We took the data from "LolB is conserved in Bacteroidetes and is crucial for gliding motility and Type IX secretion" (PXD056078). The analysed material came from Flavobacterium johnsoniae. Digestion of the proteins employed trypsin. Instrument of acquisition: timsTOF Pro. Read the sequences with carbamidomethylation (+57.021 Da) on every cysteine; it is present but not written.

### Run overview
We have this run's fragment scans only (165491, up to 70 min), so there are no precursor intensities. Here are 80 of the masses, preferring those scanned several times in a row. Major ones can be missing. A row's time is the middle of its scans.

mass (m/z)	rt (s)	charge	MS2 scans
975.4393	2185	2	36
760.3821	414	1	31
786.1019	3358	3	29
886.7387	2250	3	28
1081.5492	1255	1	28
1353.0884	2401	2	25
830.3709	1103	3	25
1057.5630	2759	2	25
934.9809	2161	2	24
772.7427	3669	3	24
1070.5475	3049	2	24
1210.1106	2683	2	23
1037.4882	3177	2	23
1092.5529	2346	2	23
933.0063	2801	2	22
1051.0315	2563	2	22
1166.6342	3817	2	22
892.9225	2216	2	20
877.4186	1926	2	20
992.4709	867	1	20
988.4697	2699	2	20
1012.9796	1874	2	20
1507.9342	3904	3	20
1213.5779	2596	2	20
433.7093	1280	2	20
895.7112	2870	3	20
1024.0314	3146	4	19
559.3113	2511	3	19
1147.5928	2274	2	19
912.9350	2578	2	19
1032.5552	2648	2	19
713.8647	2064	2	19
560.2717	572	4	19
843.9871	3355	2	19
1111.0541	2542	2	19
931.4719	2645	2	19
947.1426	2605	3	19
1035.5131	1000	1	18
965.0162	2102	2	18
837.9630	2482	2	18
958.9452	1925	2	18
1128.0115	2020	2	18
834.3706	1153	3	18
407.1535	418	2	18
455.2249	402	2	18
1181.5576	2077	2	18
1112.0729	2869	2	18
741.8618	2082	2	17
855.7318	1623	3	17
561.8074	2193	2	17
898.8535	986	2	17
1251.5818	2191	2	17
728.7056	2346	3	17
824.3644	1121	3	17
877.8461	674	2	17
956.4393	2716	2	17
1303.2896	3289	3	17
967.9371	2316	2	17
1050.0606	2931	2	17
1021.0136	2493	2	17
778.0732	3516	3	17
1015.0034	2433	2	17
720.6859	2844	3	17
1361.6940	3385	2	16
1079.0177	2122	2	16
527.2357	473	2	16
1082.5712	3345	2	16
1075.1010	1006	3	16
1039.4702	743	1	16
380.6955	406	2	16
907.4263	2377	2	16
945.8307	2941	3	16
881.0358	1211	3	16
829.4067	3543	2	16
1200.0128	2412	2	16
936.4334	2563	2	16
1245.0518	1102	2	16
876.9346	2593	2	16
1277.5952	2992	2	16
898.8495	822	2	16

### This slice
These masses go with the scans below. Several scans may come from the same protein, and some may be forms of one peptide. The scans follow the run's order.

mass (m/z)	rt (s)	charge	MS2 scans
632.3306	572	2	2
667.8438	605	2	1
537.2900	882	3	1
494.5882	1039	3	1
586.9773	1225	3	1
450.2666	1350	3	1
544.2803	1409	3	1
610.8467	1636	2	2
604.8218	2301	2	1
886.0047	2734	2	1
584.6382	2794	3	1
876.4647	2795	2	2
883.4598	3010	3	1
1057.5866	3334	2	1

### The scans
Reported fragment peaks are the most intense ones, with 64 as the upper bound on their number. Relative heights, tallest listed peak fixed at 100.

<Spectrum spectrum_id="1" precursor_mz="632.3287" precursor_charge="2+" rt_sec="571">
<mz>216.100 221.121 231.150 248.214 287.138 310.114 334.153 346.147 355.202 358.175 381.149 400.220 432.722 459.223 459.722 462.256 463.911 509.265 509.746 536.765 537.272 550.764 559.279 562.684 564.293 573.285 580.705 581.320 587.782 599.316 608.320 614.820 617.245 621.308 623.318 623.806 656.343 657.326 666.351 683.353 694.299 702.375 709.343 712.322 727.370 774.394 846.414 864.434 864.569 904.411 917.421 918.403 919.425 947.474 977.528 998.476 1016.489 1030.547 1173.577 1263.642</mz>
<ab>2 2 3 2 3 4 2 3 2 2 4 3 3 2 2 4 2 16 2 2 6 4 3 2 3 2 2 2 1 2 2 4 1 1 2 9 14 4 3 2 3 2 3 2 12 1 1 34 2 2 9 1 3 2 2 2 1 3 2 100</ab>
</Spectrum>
Assignment: TNALHAGHDVTK (99%)
From: O-acetylhomoserine/O-acetylserine sulfhydrylase (Fjoh_1491, A5FJU3)
Fragment matches: 216.100 (b_2), 287.138 (b_3), 310.114 (internal-GHD), 400.220 (b_4), 432.722 (y_8^2), 459.223 (b_9^2), 462.256 (y_4), 537.272 (b_5), 550.764 (b_11-NH3^2), 559.279 (b_11^2), 573.285 (y_11-NH3^2), 599.316 (y_5), 608.320 (b_6), 623.318 (prec-H2O^2), 623.806 (prec-NH3^2), 656.343 (y_6), 727.370 (y_7), 846.414 (y_8-H2O), 864.434 (y_8), 917.421 (b_9), 977.528 (y_9), 998.476 (b_10-H2O), 1016.489 (b_10), 1030.547 (y_10-H2O), 1263.642 (prec)

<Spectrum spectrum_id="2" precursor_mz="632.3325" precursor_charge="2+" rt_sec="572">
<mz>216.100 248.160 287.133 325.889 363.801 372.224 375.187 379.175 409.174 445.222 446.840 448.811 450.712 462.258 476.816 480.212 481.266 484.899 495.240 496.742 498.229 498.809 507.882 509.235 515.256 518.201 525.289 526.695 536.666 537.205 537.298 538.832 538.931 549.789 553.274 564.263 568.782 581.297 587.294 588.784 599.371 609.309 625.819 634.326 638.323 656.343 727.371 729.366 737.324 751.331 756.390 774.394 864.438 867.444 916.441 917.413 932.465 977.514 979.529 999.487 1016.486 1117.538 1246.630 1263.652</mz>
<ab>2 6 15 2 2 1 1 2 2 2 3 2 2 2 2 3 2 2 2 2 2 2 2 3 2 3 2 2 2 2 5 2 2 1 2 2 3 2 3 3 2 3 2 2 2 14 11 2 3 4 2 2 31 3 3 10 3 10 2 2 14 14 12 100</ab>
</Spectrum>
The same precursor as scan 1 and at about the same time. The peaks in common include scan 1's b_3, b_9, b_10, y_4, y_6, y_7, y_8 and y_9.
Assignment: TNALHAGHDVTK (99%)
From: O-acetylhomoserine/O-acetylserine sulfhydrylase (Fjoh_1491, A5FJU3)
Fragment matches: 216.100 (b_2), 248.160 (y_2), 287.133 (b_3), 445.222 (y_4-NH3), 462.258 (y_4), 581.297 (y_5-H2O), 638.323 (y_6-H2O), 656.343 (y_6), 727.371 (y_7), 864.438 (y_8), 917.413 (b_9), 977.514 (y_9), 1016.486 (b_10), 1117.538 (b_11)

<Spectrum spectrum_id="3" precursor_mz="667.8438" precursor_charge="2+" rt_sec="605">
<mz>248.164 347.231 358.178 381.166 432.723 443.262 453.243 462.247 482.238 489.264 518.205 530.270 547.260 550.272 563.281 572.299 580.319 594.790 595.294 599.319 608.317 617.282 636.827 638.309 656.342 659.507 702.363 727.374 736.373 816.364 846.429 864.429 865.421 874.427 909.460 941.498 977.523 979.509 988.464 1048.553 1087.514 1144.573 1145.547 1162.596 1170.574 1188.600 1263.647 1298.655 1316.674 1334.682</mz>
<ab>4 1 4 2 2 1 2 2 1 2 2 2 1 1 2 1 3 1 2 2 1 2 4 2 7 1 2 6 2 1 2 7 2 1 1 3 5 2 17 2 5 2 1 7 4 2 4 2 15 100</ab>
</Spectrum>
Against scan 2, the neutral mass is about 71.02 Da heavier. Recurring here: scan 2's y_2, y_4, y_6, y_7, y_8 and y_9. Shifted by that mass: that scan's b_10 to 1087.514 (b_11 here).
Assignment: ATNALHAGHDVTK (99%)
From: O-acetylhomoserine/O-acetylserine sulfhydrylase (Fjoh_1491, A5FJU3)
Fragment matches: 248.164 (y_2), 347.231 (y_3), 358.178 (b_4), 432.723 (y_8^2), 453.243 (b_5-H2O), 462.247 (y_4), 489.264 (y_9^2), 580.319 (a_6), 594.790 (b_12^2), 599.319 (y_5), 608.317 (b_6), 656.342 (y_6), 727.374 (y_7), 736.373 (b_8), 846.429 (y_8-H2O), 864.429 (y_8), 977.523 (y_9), 988.464 (b_10), 1048.553 (y_10), 1087.514 (b_11), 1144.573 (y_11-H2O), 1145.547 (y_11-NH3), 1162.596 (y_11), 1170.574 (b_12-H2O), 1263.647 (y_12), 1334.682 (prec)

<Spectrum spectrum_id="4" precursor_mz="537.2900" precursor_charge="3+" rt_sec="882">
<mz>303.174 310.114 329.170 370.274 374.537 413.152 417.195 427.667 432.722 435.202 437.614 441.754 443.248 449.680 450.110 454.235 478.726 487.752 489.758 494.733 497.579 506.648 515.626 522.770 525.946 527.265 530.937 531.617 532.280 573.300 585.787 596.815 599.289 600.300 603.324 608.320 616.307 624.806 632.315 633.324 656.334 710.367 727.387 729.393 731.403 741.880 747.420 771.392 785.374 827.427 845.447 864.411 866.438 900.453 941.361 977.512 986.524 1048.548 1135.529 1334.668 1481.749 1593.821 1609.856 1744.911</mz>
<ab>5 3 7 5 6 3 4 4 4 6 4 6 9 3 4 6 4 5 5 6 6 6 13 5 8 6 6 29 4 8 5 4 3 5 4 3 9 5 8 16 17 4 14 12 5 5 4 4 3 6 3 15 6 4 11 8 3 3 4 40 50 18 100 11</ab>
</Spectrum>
Relative to scan 3, this peptide measures about 275.18 Da heavier. Recurring here: that scan's y_6, y_8^2, y_9 and y_10.
Assignment: KFATNALHAGHDVTK (99%)
From: O-acetylhomoserine/O-acetylserine sulfhydrylase (Fjoh_1491, A5FJU3)
Fragment matches: 310.114 (internal-GHD), 432.722 (y_8^2), 531.617 (prec-NH3^3), 616.307 (b_6-NH3), 632.315 (b_12^2), 633.324 (b_6), 656.334 (y_6), 729.393 (b_7-NH3), 866.438 (b_8-NH3), 977.512 (y_9), 1048.548 (y_10), 1334.668 (y_13), 1481.749 (y_14)

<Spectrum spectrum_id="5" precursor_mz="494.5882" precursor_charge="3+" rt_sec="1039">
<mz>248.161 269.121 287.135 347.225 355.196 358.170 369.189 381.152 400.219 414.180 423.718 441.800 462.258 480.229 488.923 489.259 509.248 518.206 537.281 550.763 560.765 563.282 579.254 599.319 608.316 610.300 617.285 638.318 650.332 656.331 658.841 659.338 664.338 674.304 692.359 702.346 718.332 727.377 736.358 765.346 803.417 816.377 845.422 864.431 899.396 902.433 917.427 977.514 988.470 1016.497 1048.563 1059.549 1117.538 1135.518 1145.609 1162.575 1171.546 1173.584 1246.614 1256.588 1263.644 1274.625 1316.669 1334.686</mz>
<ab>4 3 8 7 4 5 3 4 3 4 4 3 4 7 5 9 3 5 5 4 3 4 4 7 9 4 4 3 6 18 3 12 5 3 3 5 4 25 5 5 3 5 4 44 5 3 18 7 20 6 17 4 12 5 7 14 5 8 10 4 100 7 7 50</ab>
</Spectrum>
Relative to scan 4, this peptide measures about 128.11 Da lighter. Shared peaks include scan 4's y_6, y_9, y_10 and y_13.
Assignment: FATNALHAGHDVTK (99%)
From: O-acetylhomoserine/O-acetylserine sulfhydrylase (Fjoh_1491, A5FJU3)
Fragment matches: 248.161 (y_2), 287.135 (internal-ATN), 347.225 (y_3), 358.170 (internal-ATNA), 369.189 (b_7-H2O^2), 381.152 (internal-AGHD), 400.219 (internal-TNAL), 423.718 (y_8-H2O^2), 462.258 (y_4), 489.259 (y_9^2), 599.319 (y_5), 638.318 (y_6-H2O), 656.331 (y_6), 658.841 (y_13-H2O^2), 659.338 (y_13-NH3^2), 727.377 (y_7), 864.431 (y_8), 977.514 (y_9), 1048.563 (y_10), 1117.538 (b_11-H2O), 1135.518 (b_11), 1162.575 (y_11), 1246.614 (y_12-NH3), 1263.644 (y_12), 1316.669 (y_13-H2O), 1334.686 (y_13)

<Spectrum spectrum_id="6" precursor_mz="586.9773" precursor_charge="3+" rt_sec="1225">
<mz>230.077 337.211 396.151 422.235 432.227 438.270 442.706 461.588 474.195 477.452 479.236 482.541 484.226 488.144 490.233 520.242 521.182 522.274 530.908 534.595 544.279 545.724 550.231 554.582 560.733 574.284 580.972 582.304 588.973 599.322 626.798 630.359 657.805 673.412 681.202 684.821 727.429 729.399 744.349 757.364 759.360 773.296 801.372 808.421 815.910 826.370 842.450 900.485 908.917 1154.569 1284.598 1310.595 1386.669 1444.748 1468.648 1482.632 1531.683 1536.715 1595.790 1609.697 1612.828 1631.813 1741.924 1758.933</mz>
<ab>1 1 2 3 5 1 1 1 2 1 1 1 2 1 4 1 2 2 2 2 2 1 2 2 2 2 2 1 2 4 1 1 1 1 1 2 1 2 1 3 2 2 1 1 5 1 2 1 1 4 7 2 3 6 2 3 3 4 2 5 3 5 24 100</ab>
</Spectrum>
Assignment: KWNGIKDEDIKPGMK (90%)
From: Candidate lytic murein transglycosylase Glycoside hydrolase family 23 (Fjoh_0976, A5FLA5)
Fragment matches: 337.211 (y_6^2), 432.227 (y_4), 544.279 (y_14^3), 580.972 (prec-H2O^3), 582.304 (b_5-NH3), 599.322 (b_5), 673.412 (y_6), 727.429 (b_6), 815.910 (y_14^2), 842.450 (b_7), 1444.748 (y_13), 1595.790 (b_14-NH3), 1612.828 (b_14), 1758.933 (prec)

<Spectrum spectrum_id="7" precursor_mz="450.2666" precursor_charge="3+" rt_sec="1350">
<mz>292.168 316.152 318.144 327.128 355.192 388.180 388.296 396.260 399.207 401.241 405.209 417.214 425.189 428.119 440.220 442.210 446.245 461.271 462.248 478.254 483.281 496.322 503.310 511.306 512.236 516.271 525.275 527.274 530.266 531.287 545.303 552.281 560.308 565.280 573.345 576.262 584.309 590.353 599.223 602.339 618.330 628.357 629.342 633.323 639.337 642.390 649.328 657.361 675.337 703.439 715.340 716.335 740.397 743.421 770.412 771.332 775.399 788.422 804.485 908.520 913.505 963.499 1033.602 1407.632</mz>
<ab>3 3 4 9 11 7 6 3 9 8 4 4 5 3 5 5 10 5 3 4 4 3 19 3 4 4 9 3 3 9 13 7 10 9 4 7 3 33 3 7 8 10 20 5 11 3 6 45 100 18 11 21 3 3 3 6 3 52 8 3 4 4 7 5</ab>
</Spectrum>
Assignment: KYPGVTISDIKK (99%)
From: Candidate lytic murein transglycosylase Glycoside hydrolase family 23 (Fjoh_0976, A5FLA5)
Fragment matches: 292.168 (b_2), 316.152 (internal-ISD), 318.144 (internal-YPG), 388.296 (y_3), 401.241 (internal-VTIS), 417.214 (internal-YPGV), 446.245 (b_4), 503.310 (y_4), 545.303 (b_5), 590.353 (y_5), 602.339 (y_11-NH3^2), 628.357 (b_6-H2O), 703.439 (y_6), 804.485 (y_7)

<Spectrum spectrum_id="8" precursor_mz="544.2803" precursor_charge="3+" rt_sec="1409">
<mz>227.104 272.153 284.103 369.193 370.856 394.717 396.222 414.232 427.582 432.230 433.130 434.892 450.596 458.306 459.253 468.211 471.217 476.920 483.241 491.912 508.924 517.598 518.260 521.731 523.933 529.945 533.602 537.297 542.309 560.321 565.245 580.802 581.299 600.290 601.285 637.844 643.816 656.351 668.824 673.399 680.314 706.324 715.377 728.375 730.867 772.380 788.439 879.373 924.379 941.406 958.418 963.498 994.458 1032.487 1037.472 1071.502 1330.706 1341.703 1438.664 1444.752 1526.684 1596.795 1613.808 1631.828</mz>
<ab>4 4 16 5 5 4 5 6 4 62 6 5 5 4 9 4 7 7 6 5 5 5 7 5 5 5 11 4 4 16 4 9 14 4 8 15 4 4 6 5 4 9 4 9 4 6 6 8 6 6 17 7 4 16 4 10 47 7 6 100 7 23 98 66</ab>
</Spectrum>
Relative to scan 6, the neutral mass is about 128.09 Da lighter. Recurring here: scan 6's y_4, y_6 and y_13.
Assignment: WNGIKDEDIKPGMK (99%)
From: Candidate lytic murein transglycosylase Glycoside hydrolase family 23 (Fjoh_0976, A5FLA5)
Fragment matches: 272.153 (y_5-NH3^2), 284.103 (b_2-NH3), 394.717 (y_7^2), 414.232 (internal-GIKD), 432.230 (y_4), 560.321 (y_5), 580.802 (y_10^2), 668.824 (b_12-NH3^2), 673.399 (y_6), 788.439 (y_7), 941.406 (b_8-NH3), 958.418 (b_8), 1032.487 (y_9), 1071.502 (b_9), 1330.706 (y_12), 1444.752 (y_13)

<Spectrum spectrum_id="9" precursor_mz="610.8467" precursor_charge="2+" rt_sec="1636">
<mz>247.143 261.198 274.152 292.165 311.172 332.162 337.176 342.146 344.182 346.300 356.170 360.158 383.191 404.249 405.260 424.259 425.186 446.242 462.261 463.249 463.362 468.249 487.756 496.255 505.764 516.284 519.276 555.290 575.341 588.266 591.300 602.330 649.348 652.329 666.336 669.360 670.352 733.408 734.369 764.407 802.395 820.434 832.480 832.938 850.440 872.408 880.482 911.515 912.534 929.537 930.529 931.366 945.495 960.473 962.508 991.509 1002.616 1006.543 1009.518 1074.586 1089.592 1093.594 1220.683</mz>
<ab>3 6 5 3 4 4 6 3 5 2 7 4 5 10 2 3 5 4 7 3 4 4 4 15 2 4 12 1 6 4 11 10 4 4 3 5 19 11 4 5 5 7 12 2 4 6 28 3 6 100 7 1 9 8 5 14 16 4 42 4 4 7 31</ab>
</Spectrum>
Against scan 7, the neutral mass is about 128.10 Da lighter. The peaks in common include scan 7's b_2 and b_4. Shifted by that mass: scan 7's y_5 to 462.261 (y_4 here), y_6 to 575.341 (y_5 here).
Assignment: KYPGVTISDIK (80%)
From: Candidate lytic murein transglycosylase Glycoside hydrolase family 23 (Fjoh_0976, A5FLA5), if the peptide is right
Fragment matches: 274.152 (b_2-H2O), 292.165 (b_2), 446.242 (b_4), 462.261 (y_4), 575.341 (y_5), 602.330 (prec-NH3^2), 832.480 (y_8), 911.515 (y_9-H2O), 929.537 (y_9), 1074.586 (b_10)

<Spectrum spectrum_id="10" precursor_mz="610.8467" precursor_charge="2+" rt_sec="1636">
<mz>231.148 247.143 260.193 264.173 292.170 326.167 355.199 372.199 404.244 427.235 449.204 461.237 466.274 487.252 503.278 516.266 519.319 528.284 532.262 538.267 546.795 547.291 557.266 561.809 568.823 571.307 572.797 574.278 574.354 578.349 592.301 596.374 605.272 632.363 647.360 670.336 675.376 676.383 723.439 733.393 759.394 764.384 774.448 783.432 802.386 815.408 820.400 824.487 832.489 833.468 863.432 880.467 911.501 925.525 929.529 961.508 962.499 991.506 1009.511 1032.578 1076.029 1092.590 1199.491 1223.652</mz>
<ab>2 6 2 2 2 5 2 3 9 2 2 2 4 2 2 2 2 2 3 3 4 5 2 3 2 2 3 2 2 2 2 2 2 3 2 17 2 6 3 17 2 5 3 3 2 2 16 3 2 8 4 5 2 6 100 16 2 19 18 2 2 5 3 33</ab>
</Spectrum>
Assignment: KYPGVTISDIK (35%)
From: Candidate lytic murein transglycosylase Glycoside hydrolase family 23 (Fjoh_0976, A5FLA5), if the peptide is right
Fragment matches: 260.193 (y_2), 264.173 (a_2), 292.170 (b_2), 355.199 (internal-PGVT), 372.199 (b_3-NH3), 528.284 (b_5-NH3), 546.795 (y_10^2), 676.383 (y_6), 832.489 (y_8), 929.529 (y_9), 961.508 (b_9), 1092.590 (y_10)

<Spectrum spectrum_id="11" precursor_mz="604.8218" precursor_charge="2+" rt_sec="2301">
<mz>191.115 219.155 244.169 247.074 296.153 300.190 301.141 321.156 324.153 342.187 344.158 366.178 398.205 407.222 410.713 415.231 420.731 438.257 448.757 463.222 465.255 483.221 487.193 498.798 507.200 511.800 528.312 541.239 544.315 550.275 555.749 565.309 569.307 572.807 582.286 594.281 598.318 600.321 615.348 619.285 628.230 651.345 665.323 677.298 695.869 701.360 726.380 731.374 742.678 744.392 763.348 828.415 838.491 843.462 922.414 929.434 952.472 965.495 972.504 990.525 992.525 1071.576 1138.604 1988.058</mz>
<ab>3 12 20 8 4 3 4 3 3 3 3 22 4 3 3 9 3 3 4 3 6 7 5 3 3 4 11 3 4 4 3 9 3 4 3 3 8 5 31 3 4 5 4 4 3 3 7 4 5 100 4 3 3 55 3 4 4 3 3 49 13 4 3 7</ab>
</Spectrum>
Assignment: AFFVESLGNPK (99%)
From: O-acetylhomoserine/O-acetylserine sulfhydrylase (Fjoh_1491, A5FJU3)
Fragment matches: 191.115 (a_2), 244.169 (y_2), 366.178 (b_3), 398.205 (y_4-NH3), 415.231 (y_4), 463.222 (internal-FVES), 465.255 (b_4), 528.312 (y_5), 569.307 (y_10^2), 594.281 (b_5), 598.318 (y_6-NH3), 615.348 (y_6), 726.380 (y_7-H2O), 744.392 (y_7), 843.462 (y_8), 972.504 (y_9-H2O), 990.525 (y_9)

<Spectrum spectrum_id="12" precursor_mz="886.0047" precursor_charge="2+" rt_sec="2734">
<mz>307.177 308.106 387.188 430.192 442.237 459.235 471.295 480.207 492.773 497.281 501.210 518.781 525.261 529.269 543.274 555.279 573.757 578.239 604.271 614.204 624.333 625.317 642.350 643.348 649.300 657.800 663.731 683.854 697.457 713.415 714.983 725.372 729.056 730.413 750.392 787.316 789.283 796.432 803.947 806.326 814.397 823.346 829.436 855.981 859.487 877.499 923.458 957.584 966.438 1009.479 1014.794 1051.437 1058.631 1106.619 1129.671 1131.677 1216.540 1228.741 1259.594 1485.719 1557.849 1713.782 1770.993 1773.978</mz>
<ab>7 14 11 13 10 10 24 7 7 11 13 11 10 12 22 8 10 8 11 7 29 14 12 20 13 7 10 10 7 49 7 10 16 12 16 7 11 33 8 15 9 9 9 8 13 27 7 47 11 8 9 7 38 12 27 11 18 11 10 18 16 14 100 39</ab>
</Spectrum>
Assignment: IVDNTVATPYLLNPIK (90%)
From: O-acetylhomoserine/O-acetylserine sulfhydrylase (Fjoh_1491, A5FJU3)
Fragment matches: 442.237 (b_4), 471.295 (y_4), 543.274 (b_5), 624.333 (b_6-H2O), 625.317 (b_6-NH3), 642.350 (b_6), 697.457 (y_6), 713.415 (y_13-H2O^2), 796.432 (b_8-H2O), 877.499 (prec-NH3^2), 957.584 (y_8), 1058.631 (y_9), 1129.671 (y_10), 1228.741 (y_11)

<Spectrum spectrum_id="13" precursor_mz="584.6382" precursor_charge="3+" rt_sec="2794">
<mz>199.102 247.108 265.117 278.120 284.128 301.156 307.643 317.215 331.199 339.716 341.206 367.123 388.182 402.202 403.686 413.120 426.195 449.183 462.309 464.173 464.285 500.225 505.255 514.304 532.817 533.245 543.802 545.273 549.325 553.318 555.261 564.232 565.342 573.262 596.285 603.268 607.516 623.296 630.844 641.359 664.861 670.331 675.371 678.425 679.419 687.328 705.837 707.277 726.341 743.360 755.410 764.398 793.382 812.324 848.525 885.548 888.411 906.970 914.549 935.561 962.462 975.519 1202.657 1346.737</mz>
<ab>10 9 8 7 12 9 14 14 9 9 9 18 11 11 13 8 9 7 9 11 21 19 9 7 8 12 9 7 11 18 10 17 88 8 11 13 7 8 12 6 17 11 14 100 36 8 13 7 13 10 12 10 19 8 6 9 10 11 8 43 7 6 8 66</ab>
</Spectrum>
Assignment: EYLPEGQSGIITFGLK (90%)
From: O-acetylhomoserine/O-acetylserine sulfhydrylase (Fjoh_1491, A5FJU3)
Fragment matches: 265.117 (a_2), 284.128 (internal-PEG), 317.215 (y_3), 331.199 (y_6-NH3^2), 339.716 (y_6^2), 388.182 (b_3-H2O), 464.285 (y_4), 565.342 (y_5), 664.861 (y_13-H2O^2), 678.425 (y_6), 848.525 (y_8), 935.561 (y_9), 1346.737 (y_13)

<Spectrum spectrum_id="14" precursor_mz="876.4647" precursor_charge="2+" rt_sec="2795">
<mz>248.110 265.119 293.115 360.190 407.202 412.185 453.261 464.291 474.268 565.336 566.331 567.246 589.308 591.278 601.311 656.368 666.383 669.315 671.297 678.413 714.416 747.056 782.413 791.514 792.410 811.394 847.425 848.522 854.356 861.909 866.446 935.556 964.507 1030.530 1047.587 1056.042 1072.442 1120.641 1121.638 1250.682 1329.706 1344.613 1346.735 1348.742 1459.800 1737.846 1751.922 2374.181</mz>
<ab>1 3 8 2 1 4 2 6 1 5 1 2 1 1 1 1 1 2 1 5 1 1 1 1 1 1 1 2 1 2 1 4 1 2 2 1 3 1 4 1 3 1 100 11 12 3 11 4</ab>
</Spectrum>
The same neutral mass as scan 13, at another charge and at about the same time. The peaks in common include that scan's y_4, y_5, y_6, y_8, y_9 and y_13.
Assignment: EYLPEGQSGIITFGLK (99%)
From: O-acetylhomoserine/O-acetylserine sulfhydrylase (Fjoh_1491, A5FJU3)
Fragment matches: 265.119 (a_2), 293.115 (b_2), 412.185 (internal-PEGQ), 464.291 (y_4), 565.336 (y_5), 671.297 (b_6-H2O), 678.413 (y_6), 791.514 (y_7), 848.522 (y_8), 935.556 (y_9), 1120.641 (y_11), 1329.706 (y_13-NH3), 1346.735 (y_13), 1459.800 (y_14), 1751.922 (prec)

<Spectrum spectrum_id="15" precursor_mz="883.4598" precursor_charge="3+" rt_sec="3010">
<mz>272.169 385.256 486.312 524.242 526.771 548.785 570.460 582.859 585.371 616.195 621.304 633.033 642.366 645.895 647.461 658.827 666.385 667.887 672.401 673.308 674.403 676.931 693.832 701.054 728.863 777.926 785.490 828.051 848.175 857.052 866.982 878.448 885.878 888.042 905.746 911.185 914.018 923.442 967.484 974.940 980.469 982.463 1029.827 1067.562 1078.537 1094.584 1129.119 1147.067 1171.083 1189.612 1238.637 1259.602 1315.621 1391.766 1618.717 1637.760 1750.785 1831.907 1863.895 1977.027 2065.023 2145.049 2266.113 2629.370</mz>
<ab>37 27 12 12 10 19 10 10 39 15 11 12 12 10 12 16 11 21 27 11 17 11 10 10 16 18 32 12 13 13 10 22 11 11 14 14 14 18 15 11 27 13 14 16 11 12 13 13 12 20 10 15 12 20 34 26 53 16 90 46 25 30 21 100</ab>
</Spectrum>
Assignment: TGDHIVASNSLYGGTYNLLSVTLPR (90%)
From: O-acetylhomoserine/O-acetylserine sulfhydrylase (Fjoh_1491, A5FJU3)
Fragment matches: 272.169 (y_2), 385.256 (y_3), 486.312 (y_4), 524.242 (b_5), 585.371 (y_5), 621.304 (b_12-NH3^2), 672.401 (y_6), 785.490 (y_7), 923.442 (b_18-H2O^2), 980.469 (b_19-NH3^2), 982.463 (b_10), 1078.537 (b_11-NH3), 1315.621 (b_13), 1750.785 (b_17), 1863.895 (b_18), 2145.049 (b_21-H2O)

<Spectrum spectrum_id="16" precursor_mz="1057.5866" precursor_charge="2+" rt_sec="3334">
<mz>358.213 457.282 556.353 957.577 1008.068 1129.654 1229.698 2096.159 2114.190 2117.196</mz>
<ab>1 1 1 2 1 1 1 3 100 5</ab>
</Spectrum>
Assignment: VPFIVDNTVATPYLLNPIK (90%)
From: O-acetylhomoserine/O-acetylserine sulfhydrylase (Fjoh_1491, A5FJU3)
Fragment matches: 457.282 (b_4), 556.353 (b_5), 957.577 (y_8), 1008.068 (y_18^2), 1129.654 (y_10), 2114.190 (prec)

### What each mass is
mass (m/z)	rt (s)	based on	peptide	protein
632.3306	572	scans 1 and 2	TNALHAGHDVTK	O-acetylhomoserine/O-acetylserine sulfhydrylase (A5FJU3)
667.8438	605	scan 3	ATNALHAGHDVTK	O-acetylhomoserine/O-acetylserine sulfhydrylase (A5FJU3)
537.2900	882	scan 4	KFATNALHAGHDVTK	O-acetylhomoserine/O-acetylserine sulfhydrylase (A5FJU3)
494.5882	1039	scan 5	FATNALHAGHDVTK	O-acetylhomoserine/O-acetylserine sulfhydrylase (A5FJU3)
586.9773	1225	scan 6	KWNGIKDEDIKPGMK	Candidate lytic murein transglycosylase Glycoside hydrolase family 23 (A5FLA5)
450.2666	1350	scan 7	KYPGVTISDIKK	Candidate lytic murein transglycosylase Glycoside hydrolase family 23 (A5FLA5)
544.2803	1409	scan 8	WNGIKDEDIKPGMK	Candidate lytic murein transglycosylase Glycoside hydrolase family 23 (A5FLA5)
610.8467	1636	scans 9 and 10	KYPGVTISDIK (uncertain)	Candidate lytic murein transglycosylase Glycoside hydrolase family 23 (A5FLA5), if the peptide is right
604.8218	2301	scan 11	AFFVESLGNPK	O-acetylhomoserine/O-acetylserine sulfhydrylase (A5FJU3)
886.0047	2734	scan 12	IVDNTVATPYLLNPIK	O-acetylhomoserine/O-acetylserine sulfhydrylase (A5FJU3)
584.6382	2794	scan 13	EYLPEGQSGIITFGLK	O-acetylhomoserine/O-acetylserine sulfhydrylase (A5FJU3)
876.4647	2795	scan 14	EYLPEGQSGIITFGLK	O-acetylhomoserine/O-acetylserine sulfhydrylase (A5FJU3)
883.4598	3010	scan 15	TGDHIVASNSLYGGTYNLLSVTLPR	O-acetylhomoserine/O-acetylserine sulfhydrylase (A5FJU3)
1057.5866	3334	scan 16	VPFIVDNTVATPYLLNPIK	O-acetylhomoserine/O-acetylserine sulfhydrylase (A5FJU3)

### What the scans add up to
- Scans 1, 2, 3, 4, 5, 11, 12, 13, 14, 15 and 16: 9 peptides of O-acetylhomoserine/O-acetylserine sulfhydrylase (Fjoh_1491, A5FJU3). These scans cover residues 5-19, 99-123, 149-159, 177-195 and 331-346 of its 434 residues.
- Scans 6, 7 and 8: 3 peptides of Candidate lytic murein transglycosylase Glycoside hydrolase family 23 (Fjoh_0976, A5FLA5). These scans cover residues 580-605 of its 610 residues. Scans 9 and 10 may belong here too.